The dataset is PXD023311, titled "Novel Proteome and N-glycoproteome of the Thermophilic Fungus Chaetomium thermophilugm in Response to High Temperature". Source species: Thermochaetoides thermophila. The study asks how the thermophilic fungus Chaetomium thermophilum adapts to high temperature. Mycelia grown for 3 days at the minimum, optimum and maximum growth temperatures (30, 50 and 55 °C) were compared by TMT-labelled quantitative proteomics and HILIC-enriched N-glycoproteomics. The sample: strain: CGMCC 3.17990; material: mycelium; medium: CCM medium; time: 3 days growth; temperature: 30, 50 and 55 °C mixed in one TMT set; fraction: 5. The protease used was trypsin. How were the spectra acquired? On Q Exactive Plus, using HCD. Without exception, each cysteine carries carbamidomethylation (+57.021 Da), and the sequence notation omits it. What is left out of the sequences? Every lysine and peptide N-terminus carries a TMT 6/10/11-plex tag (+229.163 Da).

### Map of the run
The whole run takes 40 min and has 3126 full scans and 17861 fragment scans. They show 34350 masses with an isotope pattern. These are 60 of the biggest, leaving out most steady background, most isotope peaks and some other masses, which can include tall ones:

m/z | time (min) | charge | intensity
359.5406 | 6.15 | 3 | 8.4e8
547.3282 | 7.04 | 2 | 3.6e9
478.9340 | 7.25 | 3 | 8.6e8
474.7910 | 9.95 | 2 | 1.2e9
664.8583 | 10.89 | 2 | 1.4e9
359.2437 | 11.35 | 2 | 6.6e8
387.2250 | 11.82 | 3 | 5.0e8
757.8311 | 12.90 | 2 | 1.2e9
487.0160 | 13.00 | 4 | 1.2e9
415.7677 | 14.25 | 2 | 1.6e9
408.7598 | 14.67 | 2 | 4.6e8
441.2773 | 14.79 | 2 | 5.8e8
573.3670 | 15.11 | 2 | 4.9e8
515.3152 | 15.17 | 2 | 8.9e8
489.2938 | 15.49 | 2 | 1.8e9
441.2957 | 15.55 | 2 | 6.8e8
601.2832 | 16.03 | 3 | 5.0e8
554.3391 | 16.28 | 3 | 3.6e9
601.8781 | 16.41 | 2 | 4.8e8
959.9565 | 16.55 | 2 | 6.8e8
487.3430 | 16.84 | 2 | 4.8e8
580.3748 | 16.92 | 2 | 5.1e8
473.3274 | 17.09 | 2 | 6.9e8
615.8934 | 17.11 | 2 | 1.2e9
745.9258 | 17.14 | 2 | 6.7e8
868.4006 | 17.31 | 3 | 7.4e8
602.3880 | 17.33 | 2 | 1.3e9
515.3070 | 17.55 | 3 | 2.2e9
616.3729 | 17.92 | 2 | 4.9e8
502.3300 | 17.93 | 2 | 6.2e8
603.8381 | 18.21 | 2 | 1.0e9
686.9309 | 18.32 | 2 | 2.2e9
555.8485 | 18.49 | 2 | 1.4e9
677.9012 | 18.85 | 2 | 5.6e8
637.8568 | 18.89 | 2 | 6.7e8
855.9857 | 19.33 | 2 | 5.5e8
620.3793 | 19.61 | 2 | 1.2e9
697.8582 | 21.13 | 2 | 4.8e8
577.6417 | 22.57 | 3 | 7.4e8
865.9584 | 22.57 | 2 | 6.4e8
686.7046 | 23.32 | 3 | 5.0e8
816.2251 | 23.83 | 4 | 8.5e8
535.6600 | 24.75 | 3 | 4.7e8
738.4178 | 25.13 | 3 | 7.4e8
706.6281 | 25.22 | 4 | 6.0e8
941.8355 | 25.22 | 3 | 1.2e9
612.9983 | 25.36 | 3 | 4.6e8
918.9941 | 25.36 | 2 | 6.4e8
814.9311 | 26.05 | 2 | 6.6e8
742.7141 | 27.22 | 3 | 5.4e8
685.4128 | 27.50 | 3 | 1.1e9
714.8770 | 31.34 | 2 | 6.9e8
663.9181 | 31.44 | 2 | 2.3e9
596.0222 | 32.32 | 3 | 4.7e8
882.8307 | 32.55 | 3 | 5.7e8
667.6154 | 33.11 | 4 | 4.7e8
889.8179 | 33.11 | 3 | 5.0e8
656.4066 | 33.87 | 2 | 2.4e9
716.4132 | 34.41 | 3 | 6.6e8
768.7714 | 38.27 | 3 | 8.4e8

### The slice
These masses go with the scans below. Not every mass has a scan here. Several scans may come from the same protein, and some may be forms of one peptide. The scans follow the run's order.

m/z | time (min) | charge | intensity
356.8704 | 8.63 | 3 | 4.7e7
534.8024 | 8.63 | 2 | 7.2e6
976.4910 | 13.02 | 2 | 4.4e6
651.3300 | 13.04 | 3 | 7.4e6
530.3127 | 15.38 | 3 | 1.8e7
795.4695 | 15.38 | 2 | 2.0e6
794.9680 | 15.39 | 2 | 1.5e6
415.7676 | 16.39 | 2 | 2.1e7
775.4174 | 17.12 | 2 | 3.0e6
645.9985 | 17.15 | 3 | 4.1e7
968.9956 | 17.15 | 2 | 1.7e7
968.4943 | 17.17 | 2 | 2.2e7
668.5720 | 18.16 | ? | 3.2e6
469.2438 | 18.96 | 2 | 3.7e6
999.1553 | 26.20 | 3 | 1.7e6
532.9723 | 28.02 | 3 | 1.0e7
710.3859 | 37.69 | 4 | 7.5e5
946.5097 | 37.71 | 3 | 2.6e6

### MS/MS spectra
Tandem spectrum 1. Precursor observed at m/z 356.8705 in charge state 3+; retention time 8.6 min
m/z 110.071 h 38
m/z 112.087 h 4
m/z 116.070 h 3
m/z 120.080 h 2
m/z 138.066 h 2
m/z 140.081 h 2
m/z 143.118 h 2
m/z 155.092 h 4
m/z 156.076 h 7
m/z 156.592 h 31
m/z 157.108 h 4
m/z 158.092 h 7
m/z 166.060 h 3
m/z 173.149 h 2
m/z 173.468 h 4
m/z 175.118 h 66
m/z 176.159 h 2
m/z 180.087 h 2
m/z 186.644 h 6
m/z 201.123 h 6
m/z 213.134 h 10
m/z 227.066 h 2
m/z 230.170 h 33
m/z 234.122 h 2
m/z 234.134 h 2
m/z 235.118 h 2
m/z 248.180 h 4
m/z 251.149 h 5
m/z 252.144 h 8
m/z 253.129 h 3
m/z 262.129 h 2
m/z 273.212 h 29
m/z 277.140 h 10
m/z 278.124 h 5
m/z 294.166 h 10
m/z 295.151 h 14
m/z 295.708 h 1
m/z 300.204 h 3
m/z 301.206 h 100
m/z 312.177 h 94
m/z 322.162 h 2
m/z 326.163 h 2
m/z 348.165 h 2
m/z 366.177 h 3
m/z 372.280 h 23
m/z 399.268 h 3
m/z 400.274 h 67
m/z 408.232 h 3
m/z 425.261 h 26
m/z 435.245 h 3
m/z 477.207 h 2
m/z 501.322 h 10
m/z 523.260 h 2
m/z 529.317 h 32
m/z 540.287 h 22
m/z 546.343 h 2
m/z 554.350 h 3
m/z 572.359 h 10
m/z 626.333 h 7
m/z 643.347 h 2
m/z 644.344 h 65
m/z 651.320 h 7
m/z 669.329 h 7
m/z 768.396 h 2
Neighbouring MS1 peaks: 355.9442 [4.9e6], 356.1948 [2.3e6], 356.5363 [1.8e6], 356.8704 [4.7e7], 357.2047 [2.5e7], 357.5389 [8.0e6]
Assigned peaks: 175.118 (y1 +R) | 312.177 (y2 +H) | 156.592 (y2 2+) | 425.261 (y3 +I) | 213.134 (y3 2+) | 540.287 (y4 +D) | 669.329 (y5 +E) | 768.396 (y6 +V) | 301.206 (b1 +A) | 400.274 (b2 +V) | 529.317 (b3 +E) | 644.344 (b4 +D) | 157.108 (y1-H2O) | 158.092 (y1-NH3) | 294.166 (y2-H2O) | 295.151 (y2-NH3) | 408.232 (y3-NH3) | 523.260 (y4-NH3) | 651.320 (y5-H2O) | 326.163 (y5-H2O 2+) | 626.333 (b4-H2O) | 273.212 (a1) | 372.280 (a2) | 501.322 (a3) | 251.149 (int IH) | 366.177 (int DIH) | 110.071 (imm H) | 112.087 (imm R-NH3) | 230.170 (whole tag)
Peptide: AVEDIHR [99%]
Protein: Translocation protein (Sec66)-like protein (CTHT_0009430, G0S0B5, Chaetomium thermophilum)

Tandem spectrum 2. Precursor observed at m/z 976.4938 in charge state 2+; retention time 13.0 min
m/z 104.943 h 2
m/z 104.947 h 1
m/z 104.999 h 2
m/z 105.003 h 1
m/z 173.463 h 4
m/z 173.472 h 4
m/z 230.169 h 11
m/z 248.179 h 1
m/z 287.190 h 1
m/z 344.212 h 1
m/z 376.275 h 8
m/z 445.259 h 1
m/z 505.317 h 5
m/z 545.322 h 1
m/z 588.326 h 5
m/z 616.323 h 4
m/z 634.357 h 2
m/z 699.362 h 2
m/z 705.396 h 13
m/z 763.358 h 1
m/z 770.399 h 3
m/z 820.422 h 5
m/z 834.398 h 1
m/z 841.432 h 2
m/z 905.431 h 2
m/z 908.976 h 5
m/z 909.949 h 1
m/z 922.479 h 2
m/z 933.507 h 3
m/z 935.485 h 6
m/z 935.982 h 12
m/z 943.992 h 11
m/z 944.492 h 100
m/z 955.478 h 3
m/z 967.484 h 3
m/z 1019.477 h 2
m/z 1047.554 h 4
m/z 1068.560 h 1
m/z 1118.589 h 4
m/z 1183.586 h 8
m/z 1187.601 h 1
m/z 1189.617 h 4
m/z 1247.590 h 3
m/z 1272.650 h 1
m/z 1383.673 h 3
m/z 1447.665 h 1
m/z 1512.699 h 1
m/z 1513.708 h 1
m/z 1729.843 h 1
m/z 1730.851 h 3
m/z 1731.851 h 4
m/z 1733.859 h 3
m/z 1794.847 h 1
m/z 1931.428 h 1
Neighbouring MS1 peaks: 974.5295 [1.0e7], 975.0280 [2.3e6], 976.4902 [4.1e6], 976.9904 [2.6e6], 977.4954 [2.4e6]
Assigned peaks: 376.275 (y1 +K) | 505.317 (y2 +E) | 634.357 (y3 +E) | 705.396 (y4 +A) | 820.422 (y5 +D) | 933.507 (y6 +L) | 1047.554 (y7 +N) | 1118.589 (y8 +A) | 1189.617 (y9 +A) | 287.190 (b1 +G) | 344.212 (b2 +G) | 445.259 (b3 +T) | 616.323 (b5 +GN) | 763.358 (b6 +M(ox)) | 834.398 (b7 +A) | 905.431 (b8 +A) | 1019.477 (b9 +N) | 1247.590 (b11 +LD) | 1447.665 (b13 +AE) | 699.362 (b6-CH4SO) | 770.399 (b7-CH4SO) | 841.432 (b8-CH4SO) | 955.478 (b9-CH4SO) | 1068.560 (b10-CH4SO) | 1183.586 (b11-CH4SO) | 1383.673 (b13-CH4SO) | 1512.699 (b14-CH4SO) | 588.326 (a5) | 944.492 (prec-CH4SO 2+) | 967.484 (prec-H2O 2+) | 230.169 (whole tag) | 1513.708 (b14-CH4SO isotope)
Peptide: GGTGNM(ox)AANLDAEEK [99%]
Protein: Uncharacterized protein (CTHT_0053670, G0SBI2, Chaetomium thermophilum)

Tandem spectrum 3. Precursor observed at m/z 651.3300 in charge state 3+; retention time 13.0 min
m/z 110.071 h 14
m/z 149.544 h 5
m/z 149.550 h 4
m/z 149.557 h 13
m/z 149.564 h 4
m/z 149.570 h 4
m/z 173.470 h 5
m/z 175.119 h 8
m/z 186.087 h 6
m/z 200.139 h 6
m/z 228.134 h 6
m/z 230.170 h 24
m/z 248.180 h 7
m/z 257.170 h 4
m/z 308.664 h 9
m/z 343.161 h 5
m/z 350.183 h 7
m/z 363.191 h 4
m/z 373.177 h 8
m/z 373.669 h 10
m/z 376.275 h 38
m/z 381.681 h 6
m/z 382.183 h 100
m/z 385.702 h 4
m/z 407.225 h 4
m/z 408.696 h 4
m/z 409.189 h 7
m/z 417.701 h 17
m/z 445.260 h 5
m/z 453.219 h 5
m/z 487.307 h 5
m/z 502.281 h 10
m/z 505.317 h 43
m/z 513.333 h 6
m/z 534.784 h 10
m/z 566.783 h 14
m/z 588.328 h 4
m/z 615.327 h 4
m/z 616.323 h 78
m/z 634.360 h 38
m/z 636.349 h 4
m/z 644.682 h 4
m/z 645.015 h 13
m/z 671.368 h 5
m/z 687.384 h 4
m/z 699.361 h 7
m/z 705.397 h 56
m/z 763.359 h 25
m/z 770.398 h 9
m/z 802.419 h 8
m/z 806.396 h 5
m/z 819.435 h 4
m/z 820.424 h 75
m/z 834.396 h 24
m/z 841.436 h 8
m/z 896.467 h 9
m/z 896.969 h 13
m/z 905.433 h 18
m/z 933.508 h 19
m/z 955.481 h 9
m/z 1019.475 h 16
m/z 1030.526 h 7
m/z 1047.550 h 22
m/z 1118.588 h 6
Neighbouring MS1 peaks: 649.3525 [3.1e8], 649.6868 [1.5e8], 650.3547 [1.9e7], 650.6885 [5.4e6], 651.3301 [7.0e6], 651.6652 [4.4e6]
The same neutral mass as scan 2, in a different charge state and at about the same time. The peaks in common include scan 2's y1, y2, y3, y4, y5, y6, y7 and y8.
Assigned peaks: 376.275 (y1 +K) | 505.317 (y2 +E) | 634.360 (y3 +E) | 705.397 (y4 +A) | 820.424 (y5 +D) | 933.508 (y6 +L) | 1047.550 (y7 +N) | 1118.588 (y8 +A) | 445.260 (b3 +GGT) | 502.281 (b4 +G) | 616.323 (b5 +N) | 763.359 (b6 +M(ox)) | 834.396 (b7 +A) | 905.433 (b8 +A) | 1019.475 (b9 +N) | 487.307 (y2-H2O) | 687.384 (y4-H2O) | 802.419 (y5-H2O) | 1030.526 (y7-NH3) | 699.361 (b6-CH4SO) | 770.398 (b7-CH4SO) | 841.436 (b8-CH4SO) | 955.481 (b9-CH4SO) | 588.328 (a5) | 806.396 (a7) | 186.087 (int AN) | 200.139 (int NL-CO) | 228.134 (int NL) | 343.161 (int NLD) | 230.170 (whole tag)
Peptide: GGTGNM(ox)AANLDAEEK [99%]
Protein: Uncharacterized protein (CTHT_0053670, G0SBI2, Chaetomium thermophilum)

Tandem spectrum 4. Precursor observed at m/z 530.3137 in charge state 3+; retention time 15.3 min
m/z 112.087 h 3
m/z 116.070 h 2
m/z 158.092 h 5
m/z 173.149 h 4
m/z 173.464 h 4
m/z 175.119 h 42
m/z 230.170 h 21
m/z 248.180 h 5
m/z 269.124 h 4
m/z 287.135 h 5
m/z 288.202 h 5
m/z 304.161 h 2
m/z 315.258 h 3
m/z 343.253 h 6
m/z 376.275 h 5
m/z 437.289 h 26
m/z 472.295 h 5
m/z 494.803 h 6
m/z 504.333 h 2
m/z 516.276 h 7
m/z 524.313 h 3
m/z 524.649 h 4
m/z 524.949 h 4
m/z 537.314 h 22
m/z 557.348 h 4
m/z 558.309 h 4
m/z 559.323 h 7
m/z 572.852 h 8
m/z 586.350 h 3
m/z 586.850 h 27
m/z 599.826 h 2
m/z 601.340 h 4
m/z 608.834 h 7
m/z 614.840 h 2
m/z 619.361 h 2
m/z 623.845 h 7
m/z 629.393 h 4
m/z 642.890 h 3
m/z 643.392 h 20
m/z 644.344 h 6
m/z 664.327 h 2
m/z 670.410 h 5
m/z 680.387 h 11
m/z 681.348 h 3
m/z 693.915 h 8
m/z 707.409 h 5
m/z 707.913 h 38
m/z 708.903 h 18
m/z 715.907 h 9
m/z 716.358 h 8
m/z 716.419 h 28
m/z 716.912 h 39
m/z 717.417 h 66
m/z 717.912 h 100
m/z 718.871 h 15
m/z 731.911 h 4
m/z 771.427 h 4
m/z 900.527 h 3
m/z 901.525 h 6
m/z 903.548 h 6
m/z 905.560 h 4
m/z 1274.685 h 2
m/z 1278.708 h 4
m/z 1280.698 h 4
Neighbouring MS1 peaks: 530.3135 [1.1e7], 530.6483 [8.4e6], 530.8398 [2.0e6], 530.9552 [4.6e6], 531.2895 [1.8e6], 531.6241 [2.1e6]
Assigned peaks: 175.119 (y1 +R) | 304.161 (y2 +E) | 437.289 (y5 2+ +KVI) | 494.803 (y6 2+ +D) | 559.323 (y7 2+ +E) | 623.845 (y8 2+ +E) | 343.253 (b1 +L) | 472.295 (b2 +E) | 601.340 (b3 +E) | 716.358 (b4 +D) | 537.314 (b5 2+ +K) | 586.850 (b6 2+ +V) | 643.392 (b7 2+ +I) | 707.913 (b8 2+ +E) | 158.092 (y1-NH3) | 287.135 (y2-NH3) | 614.840 (y8-H2O 2+) | 315.258 (a1) | 524.313 (prec-H2O 3+) | 112.087 (imm R-NH3) | 230.170 (whole tag) | 524.649 (prec-H2O 3+ isotope)
Peptide: LEEDKVIER [99%]
Protein: RING-type E3 ubiquitin transferase (CTHT_0065750, G0SGB7, Chaetomium thermophilum)

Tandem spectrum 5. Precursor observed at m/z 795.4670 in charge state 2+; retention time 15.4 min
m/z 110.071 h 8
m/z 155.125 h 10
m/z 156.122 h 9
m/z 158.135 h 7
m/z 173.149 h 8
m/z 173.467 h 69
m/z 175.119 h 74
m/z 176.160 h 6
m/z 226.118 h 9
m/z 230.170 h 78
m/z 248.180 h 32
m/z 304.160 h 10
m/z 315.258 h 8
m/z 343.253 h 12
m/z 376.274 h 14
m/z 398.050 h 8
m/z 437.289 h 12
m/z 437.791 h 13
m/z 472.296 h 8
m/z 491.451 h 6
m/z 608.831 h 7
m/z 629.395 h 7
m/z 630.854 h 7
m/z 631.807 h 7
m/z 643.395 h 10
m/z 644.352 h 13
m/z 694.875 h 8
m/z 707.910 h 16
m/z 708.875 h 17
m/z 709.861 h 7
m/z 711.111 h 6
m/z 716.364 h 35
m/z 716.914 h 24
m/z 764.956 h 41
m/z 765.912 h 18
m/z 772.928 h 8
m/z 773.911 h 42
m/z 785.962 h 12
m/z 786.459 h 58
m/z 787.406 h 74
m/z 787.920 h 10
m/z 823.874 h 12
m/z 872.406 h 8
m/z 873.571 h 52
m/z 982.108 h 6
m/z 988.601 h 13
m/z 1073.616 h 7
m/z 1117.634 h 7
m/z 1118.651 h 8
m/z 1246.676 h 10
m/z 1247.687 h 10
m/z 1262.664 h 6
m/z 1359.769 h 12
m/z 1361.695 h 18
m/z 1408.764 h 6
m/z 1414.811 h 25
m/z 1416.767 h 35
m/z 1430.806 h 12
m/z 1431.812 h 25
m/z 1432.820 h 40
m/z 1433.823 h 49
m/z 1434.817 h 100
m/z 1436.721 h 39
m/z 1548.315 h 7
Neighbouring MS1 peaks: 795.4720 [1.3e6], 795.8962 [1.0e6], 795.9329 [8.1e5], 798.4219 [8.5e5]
Assigned peaks: 175.119 (y1 +R) | 304.160 (y2 +E) | 873.571 (y5 +KVI) | 437.289 (y5 2+) | 988.601 (y6 +D) | 1117.634 (y7 +E) | 1246.676 (y8 +E) | 343.253 (b1 +L) | 472.296 (b2 +E) | 716.364 (b4 +ED) | 1073.616 (b5 +K) | 643.395 (b7 2+ +VI) | 1414.811 (b8 +E) | 707.910 (b8 2+) | 315.258 (a1) | 785.962 (prec-H2O 2+) | 786.459 (prec-NH3 2+) | 230.170 (whole tag) | 437.791 (y5 2+ isotope) | 1247.687 (y8 isotope)
Peptide: LEEDKVIER isolated at M+1 [99%]
Protein: RING-type E3 ubiquitin transferase (CTHT_0065750, G0SGB7, Chaetomium thermophilum)

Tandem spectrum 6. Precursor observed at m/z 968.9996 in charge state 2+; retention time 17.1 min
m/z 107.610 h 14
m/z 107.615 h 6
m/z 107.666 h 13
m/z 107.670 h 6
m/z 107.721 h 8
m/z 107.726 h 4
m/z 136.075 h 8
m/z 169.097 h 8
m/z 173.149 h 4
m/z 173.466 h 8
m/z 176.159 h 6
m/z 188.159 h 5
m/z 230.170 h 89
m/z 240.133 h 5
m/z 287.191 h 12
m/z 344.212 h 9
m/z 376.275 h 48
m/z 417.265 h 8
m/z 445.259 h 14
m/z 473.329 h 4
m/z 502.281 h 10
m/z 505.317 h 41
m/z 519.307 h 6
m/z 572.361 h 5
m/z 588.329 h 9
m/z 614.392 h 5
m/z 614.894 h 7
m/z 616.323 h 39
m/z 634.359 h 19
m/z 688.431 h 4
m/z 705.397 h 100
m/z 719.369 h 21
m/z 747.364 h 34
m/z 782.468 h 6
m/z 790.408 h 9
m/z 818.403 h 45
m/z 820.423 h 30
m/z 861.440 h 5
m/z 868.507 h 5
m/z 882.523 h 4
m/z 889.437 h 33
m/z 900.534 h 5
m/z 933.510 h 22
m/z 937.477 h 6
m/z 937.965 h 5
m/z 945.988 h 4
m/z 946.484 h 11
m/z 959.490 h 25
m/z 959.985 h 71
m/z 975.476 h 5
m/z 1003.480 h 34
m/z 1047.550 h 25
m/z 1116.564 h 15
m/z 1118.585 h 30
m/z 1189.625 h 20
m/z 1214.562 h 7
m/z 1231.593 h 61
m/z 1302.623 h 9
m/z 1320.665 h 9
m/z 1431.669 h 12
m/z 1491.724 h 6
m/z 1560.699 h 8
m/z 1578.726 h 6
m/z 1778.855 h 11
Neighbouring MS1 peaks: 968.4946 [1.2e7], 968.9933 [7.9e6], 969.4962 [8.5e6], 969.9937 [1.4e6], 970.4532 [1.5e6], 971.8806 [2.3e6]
Assigned peaks: 376.275 (y1 +K) | 505.317 (y2 +E) | 634.359 (y3 +E) | 705.397 (y4 +A) | 820.423 (y5 +D) | 933.510 (y6 +L) | 1047.550 (y7 +N) | 1118.585 (y8 +A) | 1189.625 (y9 +A) | 1320.665 (y10 +M) | 1491.724 (y12 +GN) | 287.191 (b1 +G) | 344.212 (b2 +G) | 445.259 (b3 +T) | 502.281 (b4 +G) | 616.323 (b5 +N) | 747.364 (b6 +M) | 818.403 (b7 +A) | 889.437 (b8 +A) | 1003.480 (b9 +N) | 1116.564 (b10 +L) | 1231.593 (b11 +D) | 1302.623 (b12 +A) | 1431.669 (b13 +E) | 1560.699 (b14 +E) | 1214.562 (b11-NH3) | 417.265 (a3) | 588.329 (a5) | 719.369 (a6) | 790.408 (a7) | 861.440 (a8) | 959.490 (prec-H2O 2+) | 959.985 (prec-NH3 2+) | 230.170 (whole tag)
Peptide: GGTGNMAANLDAEEK isolated at M+1 [99%]
Protein: Uncharacterized protein (CTHT_0053670, G0SBI2, Chaetomium thermophilum)

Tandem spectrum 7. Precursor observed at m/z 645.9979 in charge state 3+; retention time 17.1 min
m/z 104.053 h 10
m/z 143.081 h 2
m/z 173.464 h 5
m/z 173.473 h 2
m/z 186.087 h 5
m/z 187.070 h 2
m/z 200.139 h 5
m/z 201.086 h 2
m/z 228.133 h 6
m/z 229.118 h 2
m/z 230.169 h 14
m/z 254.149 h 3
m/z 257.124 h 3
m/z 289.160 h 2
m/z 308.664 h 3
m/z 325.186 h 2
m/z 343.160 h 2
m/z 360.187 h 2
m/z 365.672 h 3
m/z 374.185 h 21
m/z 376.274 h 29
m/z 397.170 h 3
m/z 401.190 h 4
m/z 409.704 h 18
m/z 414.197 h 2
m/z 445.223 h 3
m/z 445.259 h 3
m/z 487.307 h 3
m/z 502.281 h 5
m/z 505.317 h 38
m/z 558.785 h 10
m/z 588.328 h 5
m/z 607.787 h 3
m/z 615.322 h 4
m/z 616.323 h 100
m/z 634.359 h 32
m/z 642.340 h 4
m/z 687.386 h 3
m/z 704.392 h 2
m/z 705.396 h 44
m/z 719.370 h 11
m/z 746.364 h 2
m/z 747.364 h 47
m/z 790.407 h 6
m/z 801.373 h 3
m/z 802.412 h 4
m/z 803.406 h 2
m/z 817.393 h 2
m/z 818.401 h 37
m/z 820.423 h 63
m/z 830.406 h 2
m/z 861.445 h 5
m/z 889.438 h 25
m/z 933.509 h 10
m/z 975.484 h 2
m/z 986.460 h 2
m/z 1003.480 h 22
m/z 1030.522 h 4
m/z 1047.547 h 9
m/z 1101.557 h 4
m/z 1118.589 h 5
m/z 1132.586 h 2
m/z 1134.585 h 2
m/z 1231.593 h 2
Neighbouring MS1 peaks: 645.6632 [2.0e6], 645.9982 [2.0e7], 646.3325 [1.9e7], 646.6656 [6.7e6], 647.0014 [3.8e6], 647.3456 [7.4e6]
Against scan 3, the neutral mass is about 16.00 Da lighter. The peaks in common include scan 3's y1, y2, y3, y4, y5, y6, y7 and y8. Moved by the same mass: scan 3's b6 to 747.364, b7 to 818.401, b8 to 889.438, b9 to 1003.480.
Assigned peaks: 376.274 (y1 +K) | 505.317 (y2 +E) | 634.359 (y3 +E) | 705.396 (y4 +A) | 820.423 (y5 +D) | 933.509 (y6 +L) | 1047.547 (y7 +N) | 1118.589 (y8 +A) | 746.364 (y12 2+) | 445.259 (b3 +GGT) | 502.281 (b4 +G) | 616.323 (b5 +N) | 747.364 (b6 +M) | 818.401 (b7 +A) | 889.438 (b8 +A) | 1003.480 (b9 +N) | 1231.593 (b11 +LD) | 487.307 (y2-H2O) | 687.386 (y4-H2O) | 802.412 (y5-H2O) | 1030.522 (y7-NH3) | 1101.557 (y8-NH3) | 801.373 (b7-NH3) | 986.460 (b9-NH3) | 588.328 (a5) | 719.370 (a6) | 790.407 (a7) | 861.445 (a8) | 975.484 (a9) | 143.081 (int AA) | 186.087 (int AN) | 187.070 (int DA) | 200.139 (int NL-CO) | 201.086 (int AE) | 228.133 (int NL) | 229.118 (int LD) | 257.124 (int AAN) | 343.160 (int NLD) | 414.197 (int ANLD) | 104.053 (imm M) | 230.169 (whole tag)
Peptide: GGTGNMAANLDAEEK [99%]
Protein: Uncharacterized protein (CTHT_0053670, G0SBI2, Chaetomium thermophilum)

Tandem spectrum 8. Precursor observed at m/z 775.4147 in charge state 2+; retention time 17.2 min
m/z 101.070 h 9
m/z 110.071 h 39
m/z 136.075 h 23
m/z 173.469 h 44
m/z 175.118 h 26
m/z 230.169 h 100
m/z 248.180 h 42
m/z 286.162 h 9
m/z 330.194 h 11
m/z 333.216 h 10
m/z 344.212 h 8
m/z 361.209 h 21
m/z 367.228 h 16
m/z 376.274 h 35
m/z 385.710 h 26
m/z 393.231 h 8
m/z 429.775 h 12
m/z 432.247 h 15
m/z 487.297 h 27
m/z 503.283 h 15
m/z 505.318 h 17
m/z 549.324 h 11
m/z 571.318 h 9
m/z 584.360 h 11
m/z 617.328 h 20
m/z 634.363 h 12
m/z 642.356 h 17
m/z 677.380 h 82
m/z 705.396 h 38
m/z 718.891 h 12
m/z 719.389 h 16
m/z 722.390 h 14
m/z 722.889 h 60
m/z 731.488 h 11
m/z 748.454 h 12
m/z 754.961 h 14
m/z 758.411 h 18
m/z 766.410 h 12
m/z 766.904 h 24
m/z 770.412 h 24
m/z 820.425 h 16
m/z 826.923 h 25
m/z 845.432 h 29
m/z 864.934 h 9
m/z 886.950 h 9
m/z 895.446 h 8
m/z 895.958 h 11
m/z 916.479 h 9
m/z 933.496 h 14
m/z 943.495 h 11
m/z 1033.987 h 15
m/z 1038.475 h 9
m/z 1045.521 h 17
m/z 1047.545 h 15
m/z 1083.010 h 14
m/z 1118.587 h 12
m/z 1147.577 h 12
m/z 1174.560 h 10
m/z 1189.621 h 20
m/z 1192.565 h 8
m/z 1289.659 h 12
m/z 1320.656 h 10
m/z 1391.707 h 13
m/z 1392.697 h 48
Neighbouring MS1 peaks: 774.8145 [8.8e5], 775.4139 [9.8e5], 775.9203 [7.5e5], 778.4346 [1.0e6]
Against scan 7, this peptide measures about 386.16 Da lighter. The two peak together, so the shorter may have broken off the longer in the ion source. Recurring here: scan 7's y1, y2, y3, y4, y5, y6, y7 and y8. Shifted by that mass: scan 7's b6 to 361.209 (b1 here), b7 to 432.247 (b2 here), b8 to 503.283 (b3 here), b9 to 617.328 (b4 here), b11 to 845.432 (b6 here).
Assigned peaks: 376.274 (y1 +K) | 505.318 (y2 +E) | 634.363 (y3 +E) | 705.396 (y4 +A) | 820.425 (y5 +D) | 933.496 (y6 +L) | 1047.545 (y7 +N) | 1118.587 (y8 +A) | 1189.621 (y9 +A) | 361.209 (b1 +M) | 432.247 (b2 +A) | 503.283 (b3 +A) | 617.328 (b4 +N) | 845.432 (b6 +LD) | 916.479 (b7 +A) | 1045.521 (b8 +E) | 1174.560 (b9 +E) | 333.216 (a1) | 766.410 (prec-H2O 2+) | 766.904 (prec-NH3 2+) | 230.169 (whole tag)
Peptide: MAANLDAEEK [99%]
Protein: Uncharacterized protein (CTHT_0053670, G0SBI2, Chaetomium thermophilum)

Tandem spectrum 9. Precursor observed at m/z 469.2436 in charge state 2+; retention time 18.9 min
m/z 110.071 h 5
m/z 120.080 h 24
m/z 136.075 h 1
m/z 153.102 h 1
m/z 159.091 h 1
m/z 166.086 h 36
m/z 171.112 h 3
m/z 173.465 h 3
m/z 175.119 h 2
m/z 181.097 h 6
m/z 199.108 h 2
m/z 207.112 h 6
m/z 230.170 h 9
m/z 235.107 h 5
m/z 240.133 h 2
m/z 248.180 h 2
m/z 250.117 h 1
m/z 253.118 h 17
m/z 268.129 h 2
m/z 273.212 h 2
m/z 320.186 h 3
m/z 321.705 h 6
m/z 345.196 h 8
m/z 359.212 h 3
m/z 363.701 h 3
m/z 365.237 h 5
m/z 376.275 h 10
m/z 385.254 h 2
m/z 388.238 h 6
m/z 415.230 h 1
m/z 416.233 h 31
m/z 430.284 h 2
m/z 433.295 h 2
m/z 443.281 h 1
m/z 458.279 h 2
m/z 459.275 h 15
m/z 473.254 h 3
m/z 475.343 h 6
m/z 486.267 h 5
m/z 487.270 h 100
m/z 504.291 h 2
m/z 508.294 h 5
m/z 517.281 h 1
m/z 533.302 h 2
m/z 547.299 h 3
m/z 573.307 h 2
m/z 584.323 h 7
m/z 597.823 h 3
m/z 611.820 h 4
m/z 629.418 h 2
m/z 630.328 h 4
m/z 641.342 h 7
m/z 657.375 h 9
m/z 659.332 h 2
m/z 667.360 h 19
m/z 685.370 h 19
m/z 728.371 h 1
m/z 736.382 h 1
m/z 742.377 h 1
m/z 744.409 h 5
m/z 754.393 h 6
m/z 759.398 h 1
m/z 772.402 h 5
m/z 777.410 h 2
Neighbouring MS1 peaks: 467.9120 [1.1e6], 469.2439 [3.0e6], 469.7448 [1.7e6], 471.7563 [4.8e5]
Assigned peaks: 166.086 (y1 +F) | 253.118 (y2 +S) | 345.196 (b1 +D) | 416.233 (b2 +A) | 487.270 (b3 +A) | 584.323 (b4 +P) | 685.370 (b5 +T) | 772.402 (b6 +S) | 235.107 (y2-H2O) | 667.360 (b5-H2O) | 754.393 (b6-H2O) | 388.238 (a2) | 459.275 (a3) | 657.375 (a5) | 744.409 (a6) | 171.112 (int PT-CO) | 181.097 (int PT-H2O) | 199.108 (int PT) | 240.133 (int AAP) | 120.080 (imm F) | 230.170 (whole tag)
Peptide: DAAPTSF [85%]
Protein: Cell division control protein 73 C-terminal domain-containing protein (CTHT_0033180, G0S5J5, Chaetomium thermophilum)

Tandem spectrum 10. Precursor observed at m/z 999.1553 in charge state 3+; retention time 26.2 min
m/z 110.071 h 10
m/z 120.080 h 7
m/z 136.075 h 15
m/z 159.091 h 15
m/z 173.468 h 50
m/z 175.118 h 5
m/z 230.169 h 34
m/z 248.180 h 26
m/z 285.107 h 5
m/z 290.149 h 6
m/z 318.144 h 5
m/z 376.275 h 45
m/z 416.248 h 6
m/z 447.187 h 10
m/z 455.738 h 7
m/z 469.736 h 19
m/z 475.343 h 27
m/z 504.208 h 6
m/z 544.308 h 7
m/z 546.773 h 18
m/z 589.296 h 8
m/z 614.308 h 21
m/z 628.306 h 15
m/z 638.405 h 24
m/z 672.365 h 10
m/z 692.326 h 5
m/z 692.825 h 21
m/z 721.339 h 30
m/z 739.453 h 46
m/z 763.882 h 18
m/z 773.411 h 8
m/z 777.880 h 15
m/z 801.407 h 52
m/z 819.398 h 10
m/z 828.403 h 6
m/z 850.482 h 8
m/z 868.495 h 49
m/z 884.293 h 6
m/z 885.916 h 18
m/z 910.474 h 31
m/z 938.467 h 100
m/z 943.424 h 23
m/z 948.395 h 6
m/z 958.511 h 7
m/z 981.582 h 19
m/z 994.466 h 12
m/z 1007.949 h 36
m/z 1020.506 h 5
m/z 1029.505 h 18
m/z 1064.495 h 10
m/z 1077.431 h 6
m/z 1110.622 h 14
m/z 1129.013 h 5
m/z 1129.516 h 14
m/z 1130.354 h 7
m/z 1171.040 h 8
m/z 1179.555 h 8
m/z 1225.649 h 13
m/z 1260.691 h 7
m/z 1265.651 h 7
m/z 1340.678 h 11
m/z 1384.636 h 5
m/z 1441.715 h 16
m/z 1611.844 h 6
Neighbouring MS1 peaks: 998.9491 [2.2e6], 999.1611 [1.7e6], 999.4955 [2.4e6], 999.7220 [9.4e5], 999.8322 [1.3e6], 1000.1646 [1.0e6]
Assigned peaks: 376.275 (y1 +K) | 475.343 (y2 +V) | 638.405 (y3 +Y) | 739.453 (y4 +T) | 868.495 (y5 +E) | 981.582 (y6 +I) | 1110.622 (y7 +E) | 1225.649 (y8 +D) | 1340.678 (y9 +D) | 1441.715 (y10 +T) | 1029.505 (y16 2+) | 416.248 (b1 +W) | 544.308 (b2 +Q) | 672.365 (b3 +Q) | 801.407 (b4 +E) | 938.467 (b5 +H) | 469.736 (b5 2+) | 546.773 (b7 2+ +PG) | 628.306 (b8 2+ +Y) | 1384.636 (b9 +E) | 692.825 (b9 2+) | 721.339 (b10 2+ +G) | 777.880 (b11 2+ +L) | 828.403 (b12 2+ +T) | 885.916 (b13 2+ +D) | 943.424 (b14 2+ +D) | 1007.949 (b15 2+ +E) | 1064.495 (b16 2+ +I) | 1129.013 (b17 2+ +E) | 850.482 (y5-H2O) | 1020.506 (y16-H2O 2+) | 819.398 (b12-H2O 2+) | 773.411 (a4) | 910.474 (a5) | 318.144 (int PGY) | 447.187 (int PGYE) | 504.208 (int PGYEG) | 110.071 (imm H) | 136.075 (imm Y) | 159.091 (imm W) | 230.169 (whole tag)
Peptide: WQQEHPGYEGLTDDEIETYVK [99%]
Protein: RING-type E3 ubiquitin transferase (CTHT_0065750, G0SGB7, Chaetomium thermophilum)

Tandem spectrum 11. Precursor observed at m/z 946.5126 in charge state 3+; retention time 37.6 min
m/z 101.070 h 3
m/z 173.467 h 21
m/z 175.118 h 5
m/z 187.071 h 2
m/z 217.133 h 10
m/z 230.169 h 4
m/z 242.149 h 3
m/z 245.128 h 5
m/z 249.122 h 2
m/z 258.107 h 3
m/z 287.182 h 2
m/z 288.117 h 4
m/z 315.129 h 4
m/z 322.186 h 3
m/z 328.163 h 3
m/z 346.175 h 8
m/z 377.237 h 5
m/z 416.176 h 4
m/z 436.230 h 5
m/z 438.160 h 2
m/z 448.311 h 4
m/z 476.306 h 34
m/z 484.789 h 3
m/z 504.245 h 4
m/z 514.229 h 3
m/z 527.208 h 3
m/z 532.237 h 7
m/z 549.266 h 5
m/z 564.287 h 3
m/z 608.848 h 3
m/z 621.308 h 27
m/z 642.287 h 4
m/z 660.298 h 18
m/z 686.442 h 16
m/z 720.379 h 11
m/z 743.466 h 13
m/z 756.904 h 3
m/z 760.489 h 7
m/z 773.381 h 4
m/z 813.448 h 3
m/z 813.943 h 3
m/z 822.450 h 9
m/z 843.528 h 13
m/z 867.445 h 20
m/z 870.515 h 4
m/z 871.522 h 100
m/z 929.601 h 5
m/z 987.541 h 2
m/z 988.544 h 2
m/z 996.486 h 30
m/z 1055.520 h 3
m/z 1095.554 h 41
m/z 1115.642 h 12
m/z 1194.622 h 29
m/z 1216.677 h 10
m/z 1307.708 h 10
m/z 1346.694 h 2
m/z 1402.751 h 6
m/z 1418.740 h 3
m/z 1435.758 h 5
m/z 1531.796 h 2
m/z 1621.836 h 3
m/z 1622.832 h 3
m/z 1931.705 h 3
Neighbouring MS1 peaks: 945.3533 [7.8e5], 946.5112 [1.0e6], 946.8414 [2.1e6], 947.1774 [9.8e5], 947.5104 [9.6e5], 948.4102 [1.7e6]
Assigned peaks: 175.118 (y1 +R) | 322.186 (y2 +F) | 436.230 (y3 +N) | 564.287 (y4 +Q) | 621.308 (y5 +G) | 720.379 (y6 +V) | 867.445 (y7 +F) | 996.486 (y8 +E) | 1095.554 (y9 +V) | 1194.622 (y10 +V) | 1307.708 (y11 +L) | 1435.758 (y12 +Q) | 1621.836 (y14 +GE) | 377.237 (b1 +F) | 476.306 (b2 +V) | 686.442 (b4 +PL) | 743.466 (b5 +G) | 871.522 (b6 +Q) | 1115.642 (b8 +PF) | 1402.751 (b11 +TGE) | 1418.740 (y12-NH3) | 448.311 (a2) | 843.528 (a6) | 187.071 (int GE) | 217.133 (int PF-CO) | 242.149 (int QL) | 245.128 (int PF) | 249.122 (int FT) | 258.107 (int EQ) | 288.117 (int TGE) | 315.129 (int GEQ) | 328.163 (int PFT-H2O) | 346.175 (int PFT) | 416.176 (int TGEQ) | 532.237 (int PFTGE) | 660.298 (int PFTGEQ) | 101.070 (imm Q) | 230.169 (whole tag) | 1622.832 (y14 isotope)
Peptide: FVPLGQPFTGEQLVVEFVGQNFR [99%]
Protein: RING-type E3 ubiquitin transferase (CTHT_0065750, G0SGB7, Chaetomium thermophilum)

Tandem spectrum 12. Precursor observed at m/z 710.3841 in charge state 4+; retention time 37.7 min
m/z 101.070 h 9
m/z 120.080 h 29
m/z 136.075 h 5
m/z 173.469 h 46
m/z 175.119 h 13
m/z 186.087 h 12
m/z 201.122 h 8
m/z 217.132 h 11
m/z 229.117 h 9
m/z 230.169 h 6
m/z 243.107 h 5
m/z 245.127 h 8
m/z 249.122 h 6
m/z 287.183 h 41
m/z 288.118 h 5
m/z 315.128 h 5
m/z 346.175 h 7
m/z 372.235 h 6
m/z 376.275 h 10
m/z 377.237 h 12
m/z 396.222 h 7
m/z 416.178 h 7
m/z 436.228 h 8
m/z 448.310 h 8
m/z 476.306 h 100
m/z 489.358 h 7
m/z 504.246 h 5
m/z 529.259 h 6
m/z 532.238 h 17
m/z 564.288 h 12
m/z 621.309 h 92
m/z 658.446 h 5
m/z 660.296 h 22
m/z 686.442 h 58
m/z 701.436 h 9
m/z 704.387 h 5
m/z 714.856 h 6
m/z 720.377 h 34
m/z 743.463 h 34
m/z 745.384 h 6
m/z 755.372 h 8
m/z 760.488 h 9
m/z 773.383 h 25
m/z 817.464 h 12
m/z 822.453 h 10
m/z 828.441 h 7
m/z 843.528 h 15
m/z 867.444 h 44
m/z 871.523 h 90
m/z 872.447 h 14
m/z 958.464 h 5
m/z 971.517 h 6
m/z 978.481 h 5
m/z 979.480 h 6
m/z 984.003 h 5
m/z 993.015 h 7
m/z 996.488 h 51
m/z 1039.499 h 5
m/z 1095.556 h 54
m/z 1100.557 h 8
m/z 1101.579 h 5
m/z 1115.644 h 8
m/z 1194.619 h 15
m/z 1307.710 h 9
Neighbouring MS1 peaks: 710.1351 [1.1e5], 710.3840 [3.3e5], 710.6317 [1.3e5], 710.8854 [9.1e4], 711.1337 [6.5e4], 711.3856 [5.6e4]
Assigned peaks: 175.119 (y1 +R) | 436.228 (y3 +NF) | 564.288 (y4 +Q) | 621.309 (y5 +G) | 720.377 (y6 +V) | 867.444 (y7 +F) | 996.488 (y8 +E) | 1095.556 (y9 +V) | 1194.619 (y10 +V) | 1307.710 (y11 +L) | 984.003 (y17 2+) | 377.237 (b1 +F) | 476.306 (b2 +V) | 686.442 (b4 +PL) | 743.463 (b5 +G) | 871.523 (b6 +Q) | 1115.644 (b8 +PF) | 978.481 (y8-H2O) | 448.310 (a2) | 658.446 (a4) | 843.528 (a6) | 186.087 (int GQ) | 201.122 (int VE-CO) | 217.132 (int PF-CO) | 229.117 (int VE) | 243.107 (int QN) | 245.127 (int PF) | 249.122 (int FT) | 288.118 (int TGE) | 315.128 (int GEQ) | 346.175 (int PFT) | 396.222 (int PLGQ) | 416.178 (int TGEQ) | 532.238 (int PFTGE) | 660.296 (int PFTGEQ) | 101.070 (imm Q) | 120.080 (imm F) | 230.169 (whole tag) | 979.480 (y8-H2O isotope)
Peptide: FVPLGQPFTGEQLVVEFVGQNFR isolated at M+1 [99%]
Protein: RING-type E3 ubiquitin transferase (CTHT_0065750, G0SGB7, Chaetomium thermophilum)

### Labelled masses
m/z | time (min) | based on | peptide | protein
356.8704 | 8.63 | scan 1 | AVEDIHR | Translocation protein (Sec66)-like protein (G0S0B5)
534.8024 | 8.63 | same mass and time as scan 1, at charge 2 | AVEDIHR | Translocation protein (Sec66)-like protein (G0S0B5)
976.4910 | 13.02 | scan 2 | GGTGNM(ox)AANLDAEEK | Uncharacterized protein (G0SBI2)
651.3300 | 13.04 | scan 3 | GGTGNM(ox)AANLDAEEK | Uncharacterized protein (G0SBI2)
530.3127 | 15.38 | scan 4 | LEEDKVIER | RING-type E3 ubiquitin transferase (G0SGB7)
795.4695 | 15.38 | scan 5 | LEEDKVIER isolated at M+1 | RING-type E3 ubiquitin transferase (G0SGB7)
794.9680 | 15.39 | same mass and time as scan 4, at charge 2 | LEEDKVIER | RING-type E3 ubiquitin transferase (G0SGB7)
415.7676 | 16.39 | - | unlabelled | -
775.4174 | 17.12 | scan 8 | MAANLDAEEK | Uncharacterized protein (G0SBI2)
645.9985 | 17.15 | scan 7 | GGTGNMAANLDAEEK | Uncharacterized protein (G0SBI2)
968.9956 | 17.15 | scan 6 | GGTGNMAANLDAEEK isolated at M+1 | Uncharacterized protein (G0SBI2)
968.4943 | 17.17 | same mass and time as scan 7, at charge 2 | GGTGNMAANLDAEEK | Uncharacterized protein (G0SBI2)
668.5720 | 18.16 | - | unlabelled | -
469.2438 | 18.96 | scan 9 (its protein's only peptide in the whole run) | DAAPTSF | Cell division control protein 73 C-terminal domain-containing protein (G0S5J5) (rests on one peptide)
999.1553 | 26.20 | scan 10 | WQQEHPGYEGLTDDEIETYVK | RING-type E3 ubiquitin transferase (G0SGB7)
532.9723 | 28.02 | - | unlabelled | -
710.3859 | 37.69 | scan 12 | FVPLGQPFTGEQLVVEFVGQNFR isolated at M+1 | RING-type E3 ubiquitin transferase (G0SGB7)
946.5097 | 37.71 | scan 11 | FVPLGQPFTGEQLVVEFVGQNFR | RING-type E3 ubiquitin transferase (G0SGB7)

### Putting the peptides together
- Scans 2, 3, 6, 7 and 8: 2 peptides of Uncharacterized protein (CTHT_0053670, G0SBI2, Chaetomium thermophilum). These scans cover residues 44-58 of its 165 residues.
- Scans 4, 5, 10, 11 and 12: 3 peptides of RING-type E3 ubiquitin transferase (CTHT_0065750, G0SGB7, Chaetomium thermophilum). These scans cover residues 835-857 and 867-896 of its 1056 residues.